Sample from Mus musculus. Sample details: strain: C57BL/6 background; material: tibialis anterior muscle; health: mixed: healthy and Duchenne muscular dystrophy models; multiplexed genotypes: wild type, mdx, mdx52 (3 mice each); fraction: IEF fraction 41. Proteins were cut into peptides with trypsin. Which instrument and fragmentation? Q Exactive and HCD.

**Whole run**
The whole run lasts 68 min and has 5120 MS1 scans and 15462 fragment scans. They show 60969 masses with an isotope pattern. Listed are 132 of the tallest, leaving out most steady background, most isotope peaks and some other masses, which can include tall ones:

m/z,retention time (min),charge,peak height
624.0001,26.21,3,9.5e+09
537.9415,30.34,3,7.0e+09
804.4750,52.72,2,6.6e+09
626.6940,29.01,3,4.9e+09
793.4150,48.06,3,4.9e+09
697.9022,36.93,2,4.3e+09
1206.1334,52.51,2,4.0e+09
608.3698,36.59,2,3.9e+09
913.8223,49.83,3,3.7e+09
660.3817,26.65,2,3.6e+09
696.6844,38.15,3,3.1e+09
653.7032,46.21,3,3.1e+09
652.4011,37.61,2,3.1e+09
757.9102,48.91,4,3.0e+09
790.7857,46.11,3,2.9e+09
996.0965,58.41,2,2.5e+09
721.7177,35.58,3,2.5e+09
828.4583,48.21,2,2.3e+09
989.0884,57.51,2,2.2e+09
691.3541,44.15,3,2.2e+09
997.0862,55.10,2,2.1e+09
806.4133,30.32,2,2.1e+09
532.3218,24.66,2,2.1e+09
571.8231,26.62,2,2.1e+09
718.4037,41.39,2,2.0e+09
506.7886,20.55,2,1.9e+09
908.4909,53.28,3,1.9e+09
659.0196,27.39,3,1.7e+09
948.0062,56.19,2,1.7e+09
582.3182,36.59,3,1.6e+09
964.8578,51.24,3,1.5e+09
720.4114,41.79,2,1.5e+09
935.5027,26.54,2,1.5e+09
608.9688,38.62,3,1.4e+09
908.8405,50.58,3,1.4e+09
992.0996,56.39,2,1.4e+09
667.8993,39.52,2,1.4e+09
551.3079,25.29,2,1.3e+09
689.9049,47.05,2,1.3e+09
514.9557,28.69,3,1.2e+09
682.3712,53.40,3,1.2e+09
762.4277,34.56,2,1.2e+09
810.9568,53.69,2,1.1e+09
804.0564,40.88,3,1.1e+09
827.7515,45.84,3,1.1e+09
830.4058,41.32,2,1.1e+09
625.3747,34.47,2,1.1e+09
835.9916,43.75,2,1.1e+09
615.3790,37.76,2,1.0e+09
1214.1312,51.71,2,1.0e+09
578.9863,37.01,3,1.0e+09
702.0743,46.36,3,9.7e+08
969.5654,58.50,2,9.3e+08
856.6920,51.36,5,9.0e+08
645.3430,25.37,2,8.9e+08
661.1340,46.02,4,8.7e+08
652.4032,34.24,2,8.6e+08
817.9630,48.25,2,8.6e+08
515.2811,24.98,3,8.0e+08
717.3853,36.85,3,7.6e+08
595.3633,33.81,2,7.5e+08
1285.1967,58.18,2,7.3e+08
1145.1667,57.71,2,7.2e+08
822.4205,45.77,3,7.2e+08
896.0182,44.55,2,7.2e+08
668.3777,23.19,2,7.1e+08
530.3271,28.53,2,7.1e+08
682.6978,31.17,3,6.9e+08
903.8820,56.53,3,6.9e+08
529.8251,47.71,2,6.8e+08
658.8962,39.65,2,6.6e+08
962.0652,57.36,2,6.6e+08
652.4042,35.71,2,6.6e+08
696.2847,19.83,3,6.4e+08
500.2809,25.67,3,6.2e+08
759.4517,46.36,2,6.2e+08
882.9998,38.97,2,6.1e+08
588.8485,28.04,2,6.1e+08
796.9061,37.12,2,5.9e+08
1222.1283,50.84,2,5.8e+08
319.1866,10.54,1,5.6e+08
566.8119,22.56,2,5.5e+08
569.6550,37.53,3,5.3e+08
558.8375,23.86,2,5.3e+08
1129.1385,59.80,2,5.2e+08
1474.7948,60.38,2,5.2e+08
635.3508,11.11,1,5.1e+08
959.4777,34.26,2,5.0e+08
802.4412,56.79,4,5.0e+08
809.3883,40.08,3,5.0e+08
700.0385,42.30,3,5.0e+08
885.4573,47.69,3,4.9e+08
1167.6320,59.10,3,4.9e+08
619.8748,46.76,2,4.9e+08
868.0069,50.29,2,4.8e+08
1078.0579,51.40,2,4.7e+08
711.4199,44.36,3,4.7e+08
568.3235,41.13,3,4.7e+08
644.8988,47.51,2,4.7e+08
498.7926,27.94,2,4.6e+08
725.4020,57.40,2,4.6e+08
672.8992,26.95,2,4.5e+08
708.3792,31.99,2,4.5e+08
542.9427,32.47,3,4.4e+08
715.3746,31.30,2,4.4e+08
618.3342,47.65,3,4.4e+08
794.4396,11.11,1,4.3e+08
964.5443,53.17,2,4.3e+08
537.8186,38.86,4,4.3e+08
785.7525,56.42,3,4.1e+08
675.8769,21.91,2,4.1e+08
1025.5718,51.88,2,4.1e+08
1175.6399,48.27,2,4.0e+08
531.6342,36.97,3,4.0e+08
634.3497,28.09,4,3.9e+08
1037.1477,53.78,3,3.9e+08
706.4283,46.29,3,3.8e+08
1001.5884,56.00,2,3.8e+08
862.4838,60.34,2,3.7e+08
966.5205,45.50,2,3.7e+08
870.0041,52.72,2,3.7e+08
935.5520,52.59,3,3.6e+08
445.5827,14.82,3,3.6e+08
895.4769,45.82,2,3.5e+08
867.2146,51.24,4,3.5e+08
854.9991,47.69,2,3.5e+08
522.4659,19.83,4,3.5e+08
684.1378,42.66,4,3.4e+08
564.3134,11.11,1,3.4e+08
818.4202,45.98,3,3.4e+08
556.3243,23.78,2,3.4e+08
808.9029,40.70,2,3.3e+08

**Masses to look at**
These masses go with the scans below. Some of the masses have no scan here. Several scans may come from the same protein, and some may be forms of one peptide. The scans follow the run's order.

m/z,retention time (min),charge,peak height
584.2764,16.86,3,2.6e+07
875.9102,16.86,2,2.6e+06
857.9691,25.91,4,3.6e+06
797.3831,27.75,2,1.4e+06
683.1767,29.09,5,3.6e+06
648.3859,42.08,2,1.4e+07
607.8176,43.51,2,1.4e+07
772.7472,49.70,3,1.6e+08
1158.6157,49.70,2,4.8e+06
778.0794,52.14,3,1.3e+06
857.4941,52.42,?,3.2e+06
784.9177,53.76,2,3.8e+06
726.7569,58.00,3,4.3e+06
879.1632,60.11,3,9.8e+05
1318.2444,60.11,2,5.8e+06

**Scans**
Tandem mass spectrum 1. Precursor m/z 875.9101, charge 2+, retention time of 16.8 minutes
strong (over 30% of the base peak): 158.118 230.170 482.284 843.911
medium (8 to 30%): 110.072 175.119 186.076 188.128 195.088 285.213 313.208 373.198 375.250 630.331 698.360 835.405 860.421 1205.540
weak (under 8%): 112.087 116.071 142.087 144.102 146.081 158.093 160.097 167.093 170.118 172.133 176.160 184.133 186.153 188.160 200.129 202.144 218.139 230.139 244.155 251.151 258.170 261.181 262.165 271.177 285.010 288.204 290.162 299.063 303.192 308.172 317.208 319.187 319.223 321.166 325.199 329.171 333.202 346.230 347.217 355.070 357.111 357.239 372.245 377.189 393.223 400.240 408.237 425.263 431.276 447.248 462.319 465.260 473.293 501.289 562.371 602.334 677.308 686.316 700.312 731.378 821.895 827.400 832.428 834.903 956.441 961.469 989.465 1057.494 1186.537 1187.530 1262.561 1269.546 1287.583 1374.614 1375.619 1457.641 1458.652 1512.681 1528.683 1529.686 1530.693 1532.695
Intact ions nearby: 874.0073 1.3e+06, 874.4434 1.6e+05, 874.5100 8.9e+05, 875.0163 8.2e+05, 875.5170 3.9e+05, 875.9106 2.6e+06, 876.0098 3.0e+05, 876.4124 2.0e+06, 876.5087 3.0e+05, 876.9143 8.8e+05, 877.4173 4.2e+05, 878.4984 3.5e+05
Explained peaks: 175.119 y1 +R; 288.204 y2 +L; 425.263 y3 +H; 482.284 y4 +G; 698.360 y6 +TD; 827.400 y7 +E; 956.441 y8 +E; 1057.494 y9 +T; 1186.537 y10 +E; 1287.583 y11 +T; 1374.614 y12 +S; 1269.546 b9; 158.093 y1-NH3; 271.177 y2-NH3; 408.237 y3-NH3; 465.260 y4-NH3; 400.240 b2-CH4SO; 501.289 b3-CH4SO; 630.331 b4-CH4SO; 731.378 b5-CH4SO; 860.421 b6-CH4SO; 989.465 b7-CH4SO; 1205.540 b9-CH4SO; 1262.561 b10-CH4SO; 843.911 parent-CH4SO++; 308.172 int(GHL); 110.072 H immonium; 112.087 R-NH3 immonium; 230.170 intact tag; 1375.619 y12 13C
Peptide: (+229.16)-M(+15.99)STETEETDGHLR
Confidence: very high, 99%
Source protein: Ubiquitin carboxyl-terminal hydrolase 15 (Usp15, Q8R5H1)

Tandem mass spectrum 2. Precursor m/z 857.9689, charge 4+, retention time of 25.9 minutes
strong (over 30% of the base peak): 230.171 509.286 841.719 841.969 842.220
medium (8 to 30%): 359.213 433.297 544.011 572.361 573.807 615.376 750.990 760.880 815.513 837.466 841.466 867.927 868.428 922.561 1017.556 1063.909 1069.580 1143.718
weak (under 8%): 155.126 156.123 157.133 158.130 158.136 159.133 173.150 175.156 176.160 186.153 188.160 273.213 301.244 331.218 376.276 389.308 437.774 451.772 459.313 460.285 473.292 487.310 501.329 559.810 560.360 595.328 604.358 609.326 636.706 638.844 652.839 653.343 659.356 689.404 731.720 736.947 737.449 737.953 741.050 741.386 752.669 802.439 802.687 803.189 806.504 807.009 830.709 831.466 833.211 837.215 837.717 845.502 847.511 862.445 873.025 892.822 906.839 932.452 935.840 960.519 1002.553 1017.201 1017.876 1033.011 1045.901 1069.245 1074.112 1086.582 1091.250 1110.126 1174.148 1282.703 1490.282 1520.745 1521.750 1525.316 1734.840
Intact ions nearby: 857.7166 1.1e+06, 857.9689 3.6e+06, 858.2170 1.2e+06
Explained peaks: 376.276 y1 +K(+229.16); 604.358 y6++; 847.511 y8++ +EK(+229.16); 636.706 y10+++ +VD; 359.213 b1 +(+229.16)-E; 451.772 b4++ +GK(+229.16)E; 1017.556 b5 +D; 509.286 b5++; 573.807 b6++ +E; 609.326 b7++ +A; 652.839 b8++ +S; 1520.745 b10 +TD; 760.880 b10++; 1734.840 b12 +VD; 867.927 b12++; 932.452 b13++ +E; 741.050 b14+++ +K(+229.16); 459.313 y2-CH4SO; 560.360 y3-CH4SO; 689.404 y4-CH4SO; 1143.718 y6-CH4SO; 572.361 y6-CH4SO++; 815.513 y8-CH4SO++; 331.218 a1; 841.719 parent-CH4SO++++; 230.171 intact tag; 653.343 b8++ 13C; 741.386 b14+++ 13C; 841.969 parent-CH4SO++++ 13C; 842.220 parent-CH4SO++++ 13C2; 868.428 b12++ 13C; 1521.750 b10 13C
Peptide: (+229.16)-EGK(+229.16)EDEASTDVDEK(+229.16)PK(+229.16)ETM(+15.99)K(+229.16) isolated at M+1
Confidence: high, 95%
Source protein: Monocarboxylate transporter 1 (Slc16a1, P53986)

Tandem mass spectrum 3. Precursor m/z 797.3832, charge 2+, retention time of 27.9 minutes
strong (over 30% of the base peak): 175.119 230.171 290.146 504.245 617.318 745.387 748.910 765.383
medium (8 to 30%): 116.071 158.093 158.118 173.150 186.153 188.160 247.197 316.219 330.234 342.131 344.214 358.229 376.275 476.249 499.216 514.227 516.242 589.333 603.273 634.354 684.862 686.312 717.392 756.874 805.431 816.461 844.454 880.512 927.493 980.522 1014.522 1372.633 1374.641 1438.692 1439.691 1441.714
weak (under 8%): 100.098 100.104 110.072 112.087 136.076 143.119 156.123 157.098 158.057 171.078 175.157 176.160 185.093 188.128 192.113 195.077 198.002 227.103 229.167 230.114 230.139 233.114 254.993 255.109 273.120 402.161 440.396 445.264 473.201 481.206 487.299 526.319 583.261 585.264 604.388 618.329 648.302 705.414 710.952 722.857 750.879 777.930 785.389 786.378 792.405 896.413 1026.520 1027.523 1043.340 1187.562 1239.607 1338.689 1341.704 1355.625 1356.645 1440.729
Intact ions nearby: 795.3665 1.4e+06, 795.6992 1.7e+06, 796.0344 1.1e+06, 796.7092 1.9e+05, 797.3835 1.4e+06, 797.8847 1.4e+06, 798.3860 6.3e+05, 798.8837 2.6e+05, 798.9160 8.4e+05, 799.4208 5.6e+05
Explained peaks: 175.119 y1 +R; 290.146 y2 +D; 516.242 y4 +PE; 603.273 y5 +S; 344.214 b1 +(+229.16)-N; 504.245 b2 +C(+57.02); 745.387 b4 +LQ; 844.454 b5 +V; 158.093 y1-NH3; 273.120 y2-NH3; 402.161 y3-NH3; 499.216 y4-NH3; 585.264 y5-H2O; 686.312 y6-CH4SO; 1026.520 y9-CH4SO; 927.493 b6-CH4SO; 1014.522 b7-CH4SO; 316.219 a1; 476.249 a2; 589.333 a3; 717.392 a4; 816.461 a5; 765.383 parent-CH4SO++; 342.131 int(PED); 112.087 R-NH3 immonium; 230.171 intact tag; 1027.523 y9-CH4SO 13C
Peptide: (+229.16)-NC(+57.02)LQVM(+15.99)SPEDR
Confidence: very high, 99%
Source protein: Rab9 effector protein with kelch motifs (Rabepk, Q8VCH5)

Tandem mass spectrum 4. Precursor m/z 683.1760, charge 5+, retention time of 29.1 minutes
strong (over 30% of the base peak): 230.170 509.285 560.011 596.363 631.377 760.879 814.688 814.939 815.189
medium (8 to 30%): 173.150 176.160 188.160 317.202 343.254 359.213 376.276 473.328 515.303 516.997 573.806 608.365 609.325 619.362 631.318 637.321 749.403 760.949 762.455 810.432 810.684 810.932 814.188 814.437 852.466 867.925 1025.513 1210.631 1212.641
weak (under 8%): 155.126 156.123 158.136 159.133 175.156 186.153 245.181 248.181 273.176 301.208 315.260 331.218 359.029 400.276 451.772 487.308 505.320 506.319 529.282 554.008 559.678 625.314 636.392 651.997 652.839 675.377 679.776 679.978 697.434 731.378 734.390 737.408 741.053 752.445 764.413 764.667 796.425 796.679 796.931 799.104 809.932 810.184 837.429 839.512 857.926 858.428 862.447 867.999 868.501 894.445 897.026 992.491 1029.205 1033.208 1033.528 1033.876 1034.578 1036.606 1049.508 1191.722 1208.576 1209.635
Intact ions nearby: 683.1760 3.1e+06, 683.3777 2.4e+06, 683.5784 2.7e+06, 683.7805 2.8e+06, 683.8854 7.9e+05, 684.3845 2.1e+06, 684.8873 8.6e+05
Explained peaks: 376.276 y1 +K(+229.16); 608.365 y3 +TM; 737.408 y4 +E; 1191.722 y6 +PK(+229.16); 596.363 y6++; 516.997 y7+++ +K(+229.16); 839.512 y8++ +E; 560.011 y8+++; 897.026 y9++ +D; 631.377 y10+++ +V; 799.104 y15+++; 359.213 b1 +(+229.16)-E; 451.772 b4++ +GK(+229.16)E; 509.285 b5++ +D; 573.806 b6++ +E; 609.325 b7++ +A; 652.839 b8++ +S; 760.879 b10++ +TD; 867.925 b12++ +VD; 741.053 b14+++ +EK(+229.16); 331.218 a1; 679.776 parent-NH3^5; 731.378 int(K(+229.16)EDE); 230.170 intact tag; 679.978 parent-NH3^5 13C
Peptide: (+229.16)-EGK(+229.16)EDEASTDVDEK(+229.16)PK(+229.16)ETMK(+229.16)
Confidence: very high, 99%
Source protein: Monocarboxylate transporter 1 (Slc16a1, P53986)

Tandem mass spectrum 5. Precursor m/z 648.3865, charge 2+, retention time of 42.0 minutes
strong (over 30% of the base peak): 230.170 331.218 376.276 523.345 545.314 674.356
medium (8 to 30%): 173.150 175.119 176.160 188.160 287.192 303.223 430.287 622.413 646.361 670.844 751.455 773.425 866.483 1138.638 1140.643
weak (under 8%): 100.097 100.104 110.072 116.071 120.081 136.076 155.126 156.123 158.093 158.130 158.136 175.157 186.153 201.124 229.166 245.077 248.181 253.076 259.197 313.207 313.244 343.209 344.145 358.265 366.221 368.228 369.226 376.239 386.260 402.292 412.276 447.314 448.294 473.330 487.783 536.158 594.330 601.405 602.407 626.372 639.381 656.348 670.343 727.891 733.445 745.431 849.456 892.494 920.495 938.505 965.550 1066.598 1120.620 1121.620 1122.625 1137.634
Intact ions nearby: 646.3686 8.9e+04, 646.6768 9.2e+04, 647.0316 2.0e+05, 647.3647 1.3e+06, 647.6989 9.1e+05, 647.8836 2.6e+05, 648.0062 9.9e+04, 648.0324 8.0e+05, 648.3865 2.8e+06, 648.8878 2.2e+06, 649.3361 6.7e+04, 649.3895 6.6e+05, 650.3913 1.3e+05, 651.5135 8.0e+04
Explained peaks: 376.276 y1 +K(+229.16); 523.345 y2 +F; 622.413 y3 +V; 751.455 y4 +E; 866.483 y5 +D; 965.550 y6 +V; 331.218 b1 +(+229.16)-T; 430.287 b2 +V; 545.314 b3 +D; 674.356 b4 +E; 773.425 b5 +V; 920.495 b6 +F; 358.265 y1-H2O; 733.445 y4-H2O; 849.456 y5-NH3; 412.276 b2-H2O; 656.348 b4-H2O; 303.223 a1; 402.292 a2; 646.361 a4; 745.431 a5; 892.494 a6; 639.381 parent-H2O++; 245.077 int(DE); 344.145 int(VDE); 120.081 F immonium; 230.170 intact tag
Peptide: (+229.16)-TVDEVFK(+229.16)
Confidence: very high, 99%
Source protein: Inactive phospholipase C-like protein 2 (Plcl2, Q8K394)

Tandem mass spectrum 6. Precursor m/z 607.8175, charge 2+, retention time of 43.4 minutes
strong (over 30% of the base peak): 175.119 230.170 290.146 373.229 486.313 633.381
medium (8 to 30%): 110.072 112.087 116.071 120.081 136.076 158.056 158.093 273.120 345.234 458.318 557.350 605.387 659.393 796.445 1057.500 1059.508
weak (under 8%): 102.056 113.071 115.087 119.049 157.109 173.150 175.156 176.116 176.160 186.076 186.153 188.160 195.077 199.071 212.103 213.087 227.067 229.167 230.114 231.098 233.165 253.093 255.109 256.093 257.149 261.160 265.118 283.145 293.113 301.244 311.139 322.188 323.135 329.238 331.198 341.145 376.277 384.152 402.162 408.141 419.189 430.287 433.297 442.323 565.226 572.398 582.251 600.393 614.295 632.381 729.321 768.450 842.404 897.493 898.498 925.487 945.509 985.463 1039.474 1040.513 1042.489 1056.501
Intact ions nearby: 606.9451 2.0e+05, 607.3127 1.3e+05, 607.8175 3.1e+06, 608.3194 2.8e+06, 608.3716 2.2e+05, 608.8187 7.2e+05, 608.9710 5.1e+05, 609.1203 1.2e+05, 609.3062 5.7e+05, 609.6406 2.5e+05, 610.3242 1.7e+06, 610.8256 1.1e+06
Explained peaks: 175.119 y1 +R; 290.146 y2 +D; 419.189 y3 +E; 582.251 y4 +Y; 729.321 y5 +F; 842.404 y6 +L; 373.229 b1 +(+229.16)-E(+14.02); 486.313 b2 +L; 633.381 b3 +F; 796.445 b4 +Y; 925.487 b5 +E; 1040.513 b6 +D; 157.109 y1-H2O; 158.093 y1-NH3; 273.120 y2-NH3; 402.162 y3-NH3; 565.226 y4-NH3; 345.234 a1; 458.318 a2; 605.387 a3; 768.450 a4; 897.493 a5; 233.165 int(LF-CO); 261.160 int(LF); 265.118 int(YE-CO); 283.145 int(FY-CO); 293.113 int(YE); 311.139 int(FY); 408.141 int(YED); 102.056 E immonium; 112.087 R-NH3 immonium; 120.081 F immonium; 136.076 Y immonium; 230.170 intact tag; 898.498 a5 13C
Peptide: (+229.16)-E(+14.02)LFYEDR
Confidence: high, 90%
Source protein: Four and a half LIM domains protein 3 (Fhl3, Q9R059)

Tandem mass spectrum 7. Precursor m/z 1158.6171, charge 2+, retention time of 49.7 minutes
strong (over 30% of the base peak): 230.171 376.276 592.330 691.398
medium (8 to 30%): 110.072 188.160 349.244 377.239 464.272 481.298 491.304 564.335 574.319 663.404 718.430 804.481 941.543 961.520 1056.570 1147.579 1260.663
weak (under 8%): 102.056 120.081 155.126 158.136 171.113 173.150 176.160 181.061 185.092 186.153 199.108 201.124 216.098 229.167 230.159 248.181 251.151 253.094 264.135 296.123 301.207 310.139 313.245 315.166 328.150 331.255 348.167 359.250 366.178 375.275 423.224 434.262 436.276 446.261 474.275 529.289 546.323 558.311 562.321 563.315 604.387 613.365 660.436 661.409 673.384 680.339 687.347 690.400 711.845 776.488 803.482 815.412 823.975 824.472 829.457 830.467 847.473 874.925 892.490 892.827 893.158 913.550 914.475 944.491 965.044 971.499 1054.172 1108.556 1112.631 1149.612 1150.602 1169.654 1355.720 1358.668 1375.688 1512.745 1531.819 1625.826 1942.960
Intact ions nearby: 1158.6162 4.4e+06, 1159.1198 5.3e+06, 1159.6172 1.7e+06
Explained peaks: 376.276 y1 +K(+229.16); 491.304 y2 +D; 604.387 y3 +I; 661.409 y4 +G; 718.430 y5 +G; 847.473 y6 +E; 961.520 y7 +N; 1147.579 y9 +GE; 1260.663 y10 +I; 1375.688 y11 +D; 1512.745 y12 +H; 1625.826 y13 +L; 377.239 b1 +(+229.16)-F; 464.272 b2 +S; 592.330 b3 +Q; 691.398 b4 +V; 804.481 b5 +L; 941.543 b6 +H; 1056.570 b7 +D; 1169.654 b8 +I; 1355.720 b10 +GE; 359.250 y1-NH3; 474.275 y2-NH3; 829.457 y6-H2O; 944.491 y7-NH3; 1358.668 y11-NH3; 446.261 b2-H2O; 574.319 b3-H2O; 673.384 b4-H2O; 349.244 a1; 436.276 a2; 564.335 a3; 663.404 a4; 776.488 a5; 913.550 a6; 1149.612 parent-H2O++; 171.113 int(IG); 216.098 int(SQ); 251.151 int(LH); 253.094 int(HD); 315.166 int(SQV); 366.178 int(LHD); 102.056 E immonium; 110.072 H immonium; 120.081 F immonium; 230.171 intact tag
Peptide: (+229.16)-FSQVLHDIGENEGGIDK(+229.16)
Confidence: very high, 99%
Source protein: 1,4-alpha-glucan-branching enzyme (Gbe1, Q9D6Y9)

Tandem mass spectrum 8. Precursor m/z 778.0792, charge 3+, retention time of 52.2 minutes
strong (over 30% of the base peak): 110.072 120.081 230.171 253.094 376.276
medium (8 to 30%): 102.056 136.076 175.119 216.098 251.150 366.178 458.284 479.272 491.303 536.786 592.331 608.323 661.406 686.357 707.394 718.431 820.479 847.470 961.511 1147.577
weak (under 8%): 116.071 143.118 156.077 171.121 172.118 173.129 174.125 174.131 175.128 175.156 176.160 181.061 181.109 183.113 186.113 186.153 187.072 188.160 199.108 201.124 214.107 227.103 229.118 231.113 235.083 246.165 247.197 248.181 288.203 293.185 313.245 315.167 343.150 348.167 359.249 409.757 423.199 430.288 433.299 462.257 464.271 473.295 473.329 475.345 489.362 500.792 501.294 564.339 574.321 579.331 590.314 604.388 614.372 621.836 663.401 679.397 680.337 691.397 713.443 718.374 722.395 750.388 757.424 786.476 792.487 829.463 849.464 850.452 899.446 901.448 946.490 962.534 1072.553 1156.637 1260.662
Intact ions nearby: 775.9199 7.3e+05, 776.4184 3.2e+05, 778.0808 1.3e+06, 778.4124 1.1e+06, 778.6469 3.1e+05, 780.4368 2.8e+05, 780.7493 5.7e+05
Explained peaks: no assignments
Peptide: unknown

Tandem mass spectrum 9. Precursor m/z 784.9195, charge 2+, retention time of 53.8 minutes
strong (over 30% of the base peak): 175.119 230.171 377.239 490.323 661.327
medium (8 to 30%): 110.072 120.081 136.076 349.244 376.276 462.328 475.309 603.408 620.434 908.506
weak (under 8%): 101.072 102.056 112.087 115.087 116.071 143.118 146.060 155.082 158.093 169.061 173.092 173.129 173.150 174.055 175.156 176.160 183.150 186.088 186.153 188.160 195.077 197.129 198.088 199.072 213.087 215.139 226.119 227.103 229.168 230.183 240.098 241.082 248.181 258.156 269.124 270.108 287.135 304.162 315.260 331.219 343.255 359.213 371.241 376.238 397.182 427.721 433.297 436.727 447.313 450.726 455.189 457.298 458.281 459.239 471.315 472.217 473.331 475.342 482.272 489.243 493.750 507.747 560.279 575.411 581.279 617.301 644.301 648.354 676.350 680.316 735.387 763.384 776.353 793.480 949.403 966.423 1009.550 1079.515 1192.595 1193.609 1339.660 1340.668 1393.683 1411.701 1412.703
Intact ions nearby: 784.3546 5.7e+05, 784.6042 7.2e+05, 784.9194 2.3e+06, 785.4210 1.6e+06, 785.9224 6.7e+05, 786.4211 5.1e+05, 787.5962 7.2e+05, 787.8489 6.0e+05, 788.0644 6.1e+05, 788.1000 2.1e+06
Explained peaks: 175.119 y1 +R; 304.162 y2 +E; 489.243 y4 +GQ; 560.279 y5 +A; 661.327 y6 +T; 776.353 y7 +D; 966.423 y8 +W(+3.99); 1079.515 y9 +I; 1192.595 y10 +L; 377.239 b1 +(+229.16)-F; 490.323 b2 +L; 603.408 b3 +I; 793.480 b4 +W(+3.99); 908.506 b5 +D; 1009.550 b6 +T; 158.093 y1-NH3; 287.135 y2-NH3; 472.217 y4-NH3; 644.301 y6-NH3; 949.403 y8-NH3; 349.244 a1; 462.328 a2; 575.411 a3; 155.082 int(TA-H2O); 173.092 int(TA); 186.088 int(GQ); 101.072 Q immonium; 102.056 E immonium; 112.087 R-NH3 immonium; 120.081 F immonium; 230.171 intact tag; 1193.609 y10 13C
Peptide: (+229.16)-FLIW(+3.99)DTAGQER
Confidence: high, 90%
Source protein: Ras-related protein Rab-22A (Rab22a, P35285) (or a close relative)

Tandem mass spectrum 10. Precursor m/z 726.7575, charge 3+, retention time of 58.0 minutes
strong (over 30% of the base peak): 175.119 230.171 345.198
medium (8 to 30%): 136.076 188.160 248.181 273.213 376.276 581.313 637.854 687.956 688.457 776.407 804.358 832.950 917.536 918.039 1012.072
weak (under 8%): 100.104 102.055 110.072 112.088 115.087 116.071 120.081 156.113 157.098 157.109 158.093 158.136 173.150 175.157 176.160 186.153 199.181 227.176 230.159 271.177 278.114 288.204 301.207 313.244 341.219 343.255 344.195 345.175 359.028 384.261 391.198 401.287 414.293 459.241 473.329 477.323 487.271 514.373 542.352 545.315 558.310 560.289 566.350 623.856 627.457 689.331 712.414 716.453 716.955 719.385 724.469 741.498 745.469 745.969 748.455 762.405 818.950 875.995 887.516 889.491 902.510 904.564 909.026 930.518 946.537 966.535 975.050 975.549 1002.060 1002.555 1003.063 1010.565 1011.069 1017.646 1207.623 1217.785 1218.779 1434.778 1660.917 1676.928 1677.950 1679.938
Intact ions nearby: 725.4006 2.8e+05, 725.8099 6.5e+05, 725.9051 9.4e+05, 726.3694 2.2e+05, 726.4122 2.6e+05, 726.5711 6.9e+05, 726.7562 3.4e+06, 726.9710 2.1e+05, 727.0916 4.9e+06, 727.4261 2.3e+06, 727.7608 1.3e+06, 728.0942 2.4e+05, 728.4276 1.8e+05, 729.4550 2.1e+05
Explained peaks: 175.119 y1 +R; 288.204 y2 +L; 401.287 y3 +L; 514.373 y4 +L; 627.457 y5 +L; 741.498 y6 +N; 904.564 y7 +Y; 1017.646 y8 +L; 687.956 y9++ +K(+229.16); 745.469 y10++ +D; 917.536 y13++ +NTE; 345.198 b1 +(+229.16)-N(+0.98); 459.241 b2 +N; 560.289 b3 +T; 689.331 b4 +E; 804.358 b5 +D; 581.313 b6++ +K(+229.16); 637.854 b7++ +L; 719.385 b8++ +Y; 776.407 b9++ +N; 832.950 b10++ +L; 889.491 b11++ +L; 157.109 y1-H2O; 158.093 y1-NH3; 271.177 y2-NH3; 384.261 y3-NH3; 724.469 y6-NH3; 909.026 y13-NH3++; 199.181 int(LL-CO); 227.176 int(LL); 278.114 int(YN); 341.219 int(NLL); 391.198 int(LYN); 748.455 int(K(+229.16)LYN); 102.055 E immonium; 112.088 R-NH3 immonium; 136.076 Y immonium; 230.171 intact tag; 688.457 y9++ 13C; 745.969 y10++ 13C; 918.039 y13++ 13C
Peptide: (+229.16)-N(+0.98)NTEDK(+229.16)LYNLLLLR
Confidence: very high, 99%
Source protein: Ubiquitin carboxyl-terminal hydrolase 15 (Usp15, Q8R5H1)

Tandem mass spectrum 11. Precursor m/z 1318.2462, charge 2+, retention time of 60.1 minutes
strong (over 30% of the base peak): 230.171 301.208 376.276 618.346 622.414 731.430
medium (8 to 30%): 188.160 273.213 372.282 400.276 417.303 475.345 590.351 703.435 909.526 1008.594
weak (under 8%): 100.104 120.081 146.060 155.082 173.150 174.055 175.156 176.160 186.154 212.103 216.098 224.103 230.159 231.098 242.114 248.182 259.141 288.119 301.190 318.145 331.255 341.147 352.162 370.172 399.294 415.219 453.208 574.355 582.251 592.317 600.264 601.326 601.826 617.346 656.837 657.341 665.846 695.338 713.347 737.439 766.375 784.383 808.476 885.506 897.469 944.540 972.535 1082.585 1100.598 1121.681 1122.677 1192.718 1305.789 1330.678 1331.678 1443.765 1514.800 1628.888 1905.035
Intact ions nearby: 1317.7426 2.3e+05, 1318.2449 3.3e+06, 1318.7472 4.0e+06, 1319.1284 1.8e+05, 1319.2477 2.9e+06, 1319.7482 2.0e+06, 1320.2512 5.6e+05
Explained peaks: 376.276 y1 +K(+229.16); 475.345 y2 +V; 622.414 y3 +F; 737.439 y4 +D; 808.476 y5 +A; 909.526 y6 +T; 1008.594 y7 +V; 1121.681 y8 +I; 1192.718 y9 +A; 1305.789 y10 +L; 1905.035 y16; 301.208 b1 +(+229.16)-A; 400.276 b2 +V; 618.346 b3 +W(+31.99); 731.430 b4 +L; 885.506 b6 +PG; 972.535 b7 +S; 1100.598 b8 +Q; 1330.678 b10 +TE; 1443.765 b11 +L; 1514.800 b12 +A; 1082.585 b8-H2O; 273.213 a1; 372.282 a2; 590.351 a3; 703.435 a4; 944.540 a7; 155.082 int(PG); 216.098 int(SQ); 224.103 int(PGS-H2O); 231.098 int(TE); 242.114 int(PGS); 288.119 int(TAD); 318.145 int(VW(+31.99)); 370.172 int(PGSQ); 415.219 int(TELA); 600.264 int(PGSQTE); 120.081 F immonium; 230.171 intact tag; 1122.677 y8 13C; 1331.678 b10 13C
Peptide: (+229.16)-AVW(+31.99)LPGSQTELAIVTADFVK(+229.16)
Confidence: high, 90%
Source protein: E3 ubiquitin-protein ligase UBR4 (Ubr4, A2AN08)

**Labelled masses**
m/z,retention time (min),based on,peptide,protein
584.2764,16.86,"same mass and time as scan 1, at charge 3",(+229.16)-M(+15.99)STETEETDGHLR,Usp15
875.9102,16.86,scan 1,(+229.16)-M(+15.99)STETEETDGHLR,Usp15
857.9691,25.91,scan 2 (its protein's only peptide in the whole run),(+229.16)-EGK(+229.16)EDEASTDVDEK(+229.16)PK(+229.16)ETM(+15.99)K(+229.16) isolated at M+1,Slc16a1 (rests on one peptide)
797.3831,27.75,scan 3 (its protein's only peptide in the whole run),(+229.16)-NC(+57.02)LQVM(+15.99)SPEDR,Rabepk (rests on one peptide)
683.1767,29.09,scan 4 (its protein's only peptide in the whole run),(+229.16)-EGK(+229.16)EDEASTDVDEK(+229.16)PK(+229.16)ETMK(+229.16),Slc16a1 (rests on one peptide)
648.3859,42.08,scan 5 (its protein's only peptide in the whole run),(+229.16)-TVDEVFK(+229.16),Plcl2 (rests on one peptide)
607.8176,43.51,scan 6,(+229.16)-E(+14.02)LFYEDR,Fhl3
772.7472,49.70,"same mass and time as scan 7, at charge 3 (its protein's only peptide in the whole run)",(+229.16)-FSQVLHDIGENEGGIDK(+229.16),Gbe1 (rests on one peptide)
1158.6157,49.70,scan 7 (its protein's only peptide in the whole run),(+229.16)-FSQVLHDIGENEGGIDK(+229.16),Gbe1 (rests on one peptide)
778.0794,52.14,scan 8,unlabelled,-
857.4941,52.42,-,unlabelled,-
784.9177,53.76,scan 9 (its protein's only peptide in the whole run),(+229.16)-FLIW(+3.99)DTAGQER,Rab22a (or a close relative) (rests on one peptide)
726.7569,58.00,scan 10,(+229.16)-N(+0.98)NTEDK(+229.16)LYNLLLLR,Usp15
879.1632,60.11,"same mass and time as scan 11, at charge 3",(+229.16)-AVW(+31.99)LPGSQTELAIVTADFVK(+229.16),Ubr4
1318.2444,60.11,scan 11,(+229.16)-AVW(+31.99)LPGSQTELAIVTADFVK(+229.16),Ubr4

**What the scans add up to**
- Scans 1 and 10: 2 peptides of Ubiquitin carboxyl-terminal hydrolase 15 (Usp15, Q8R5H1). These scans cover residues 600-613 and 620-632 of its 981 residues.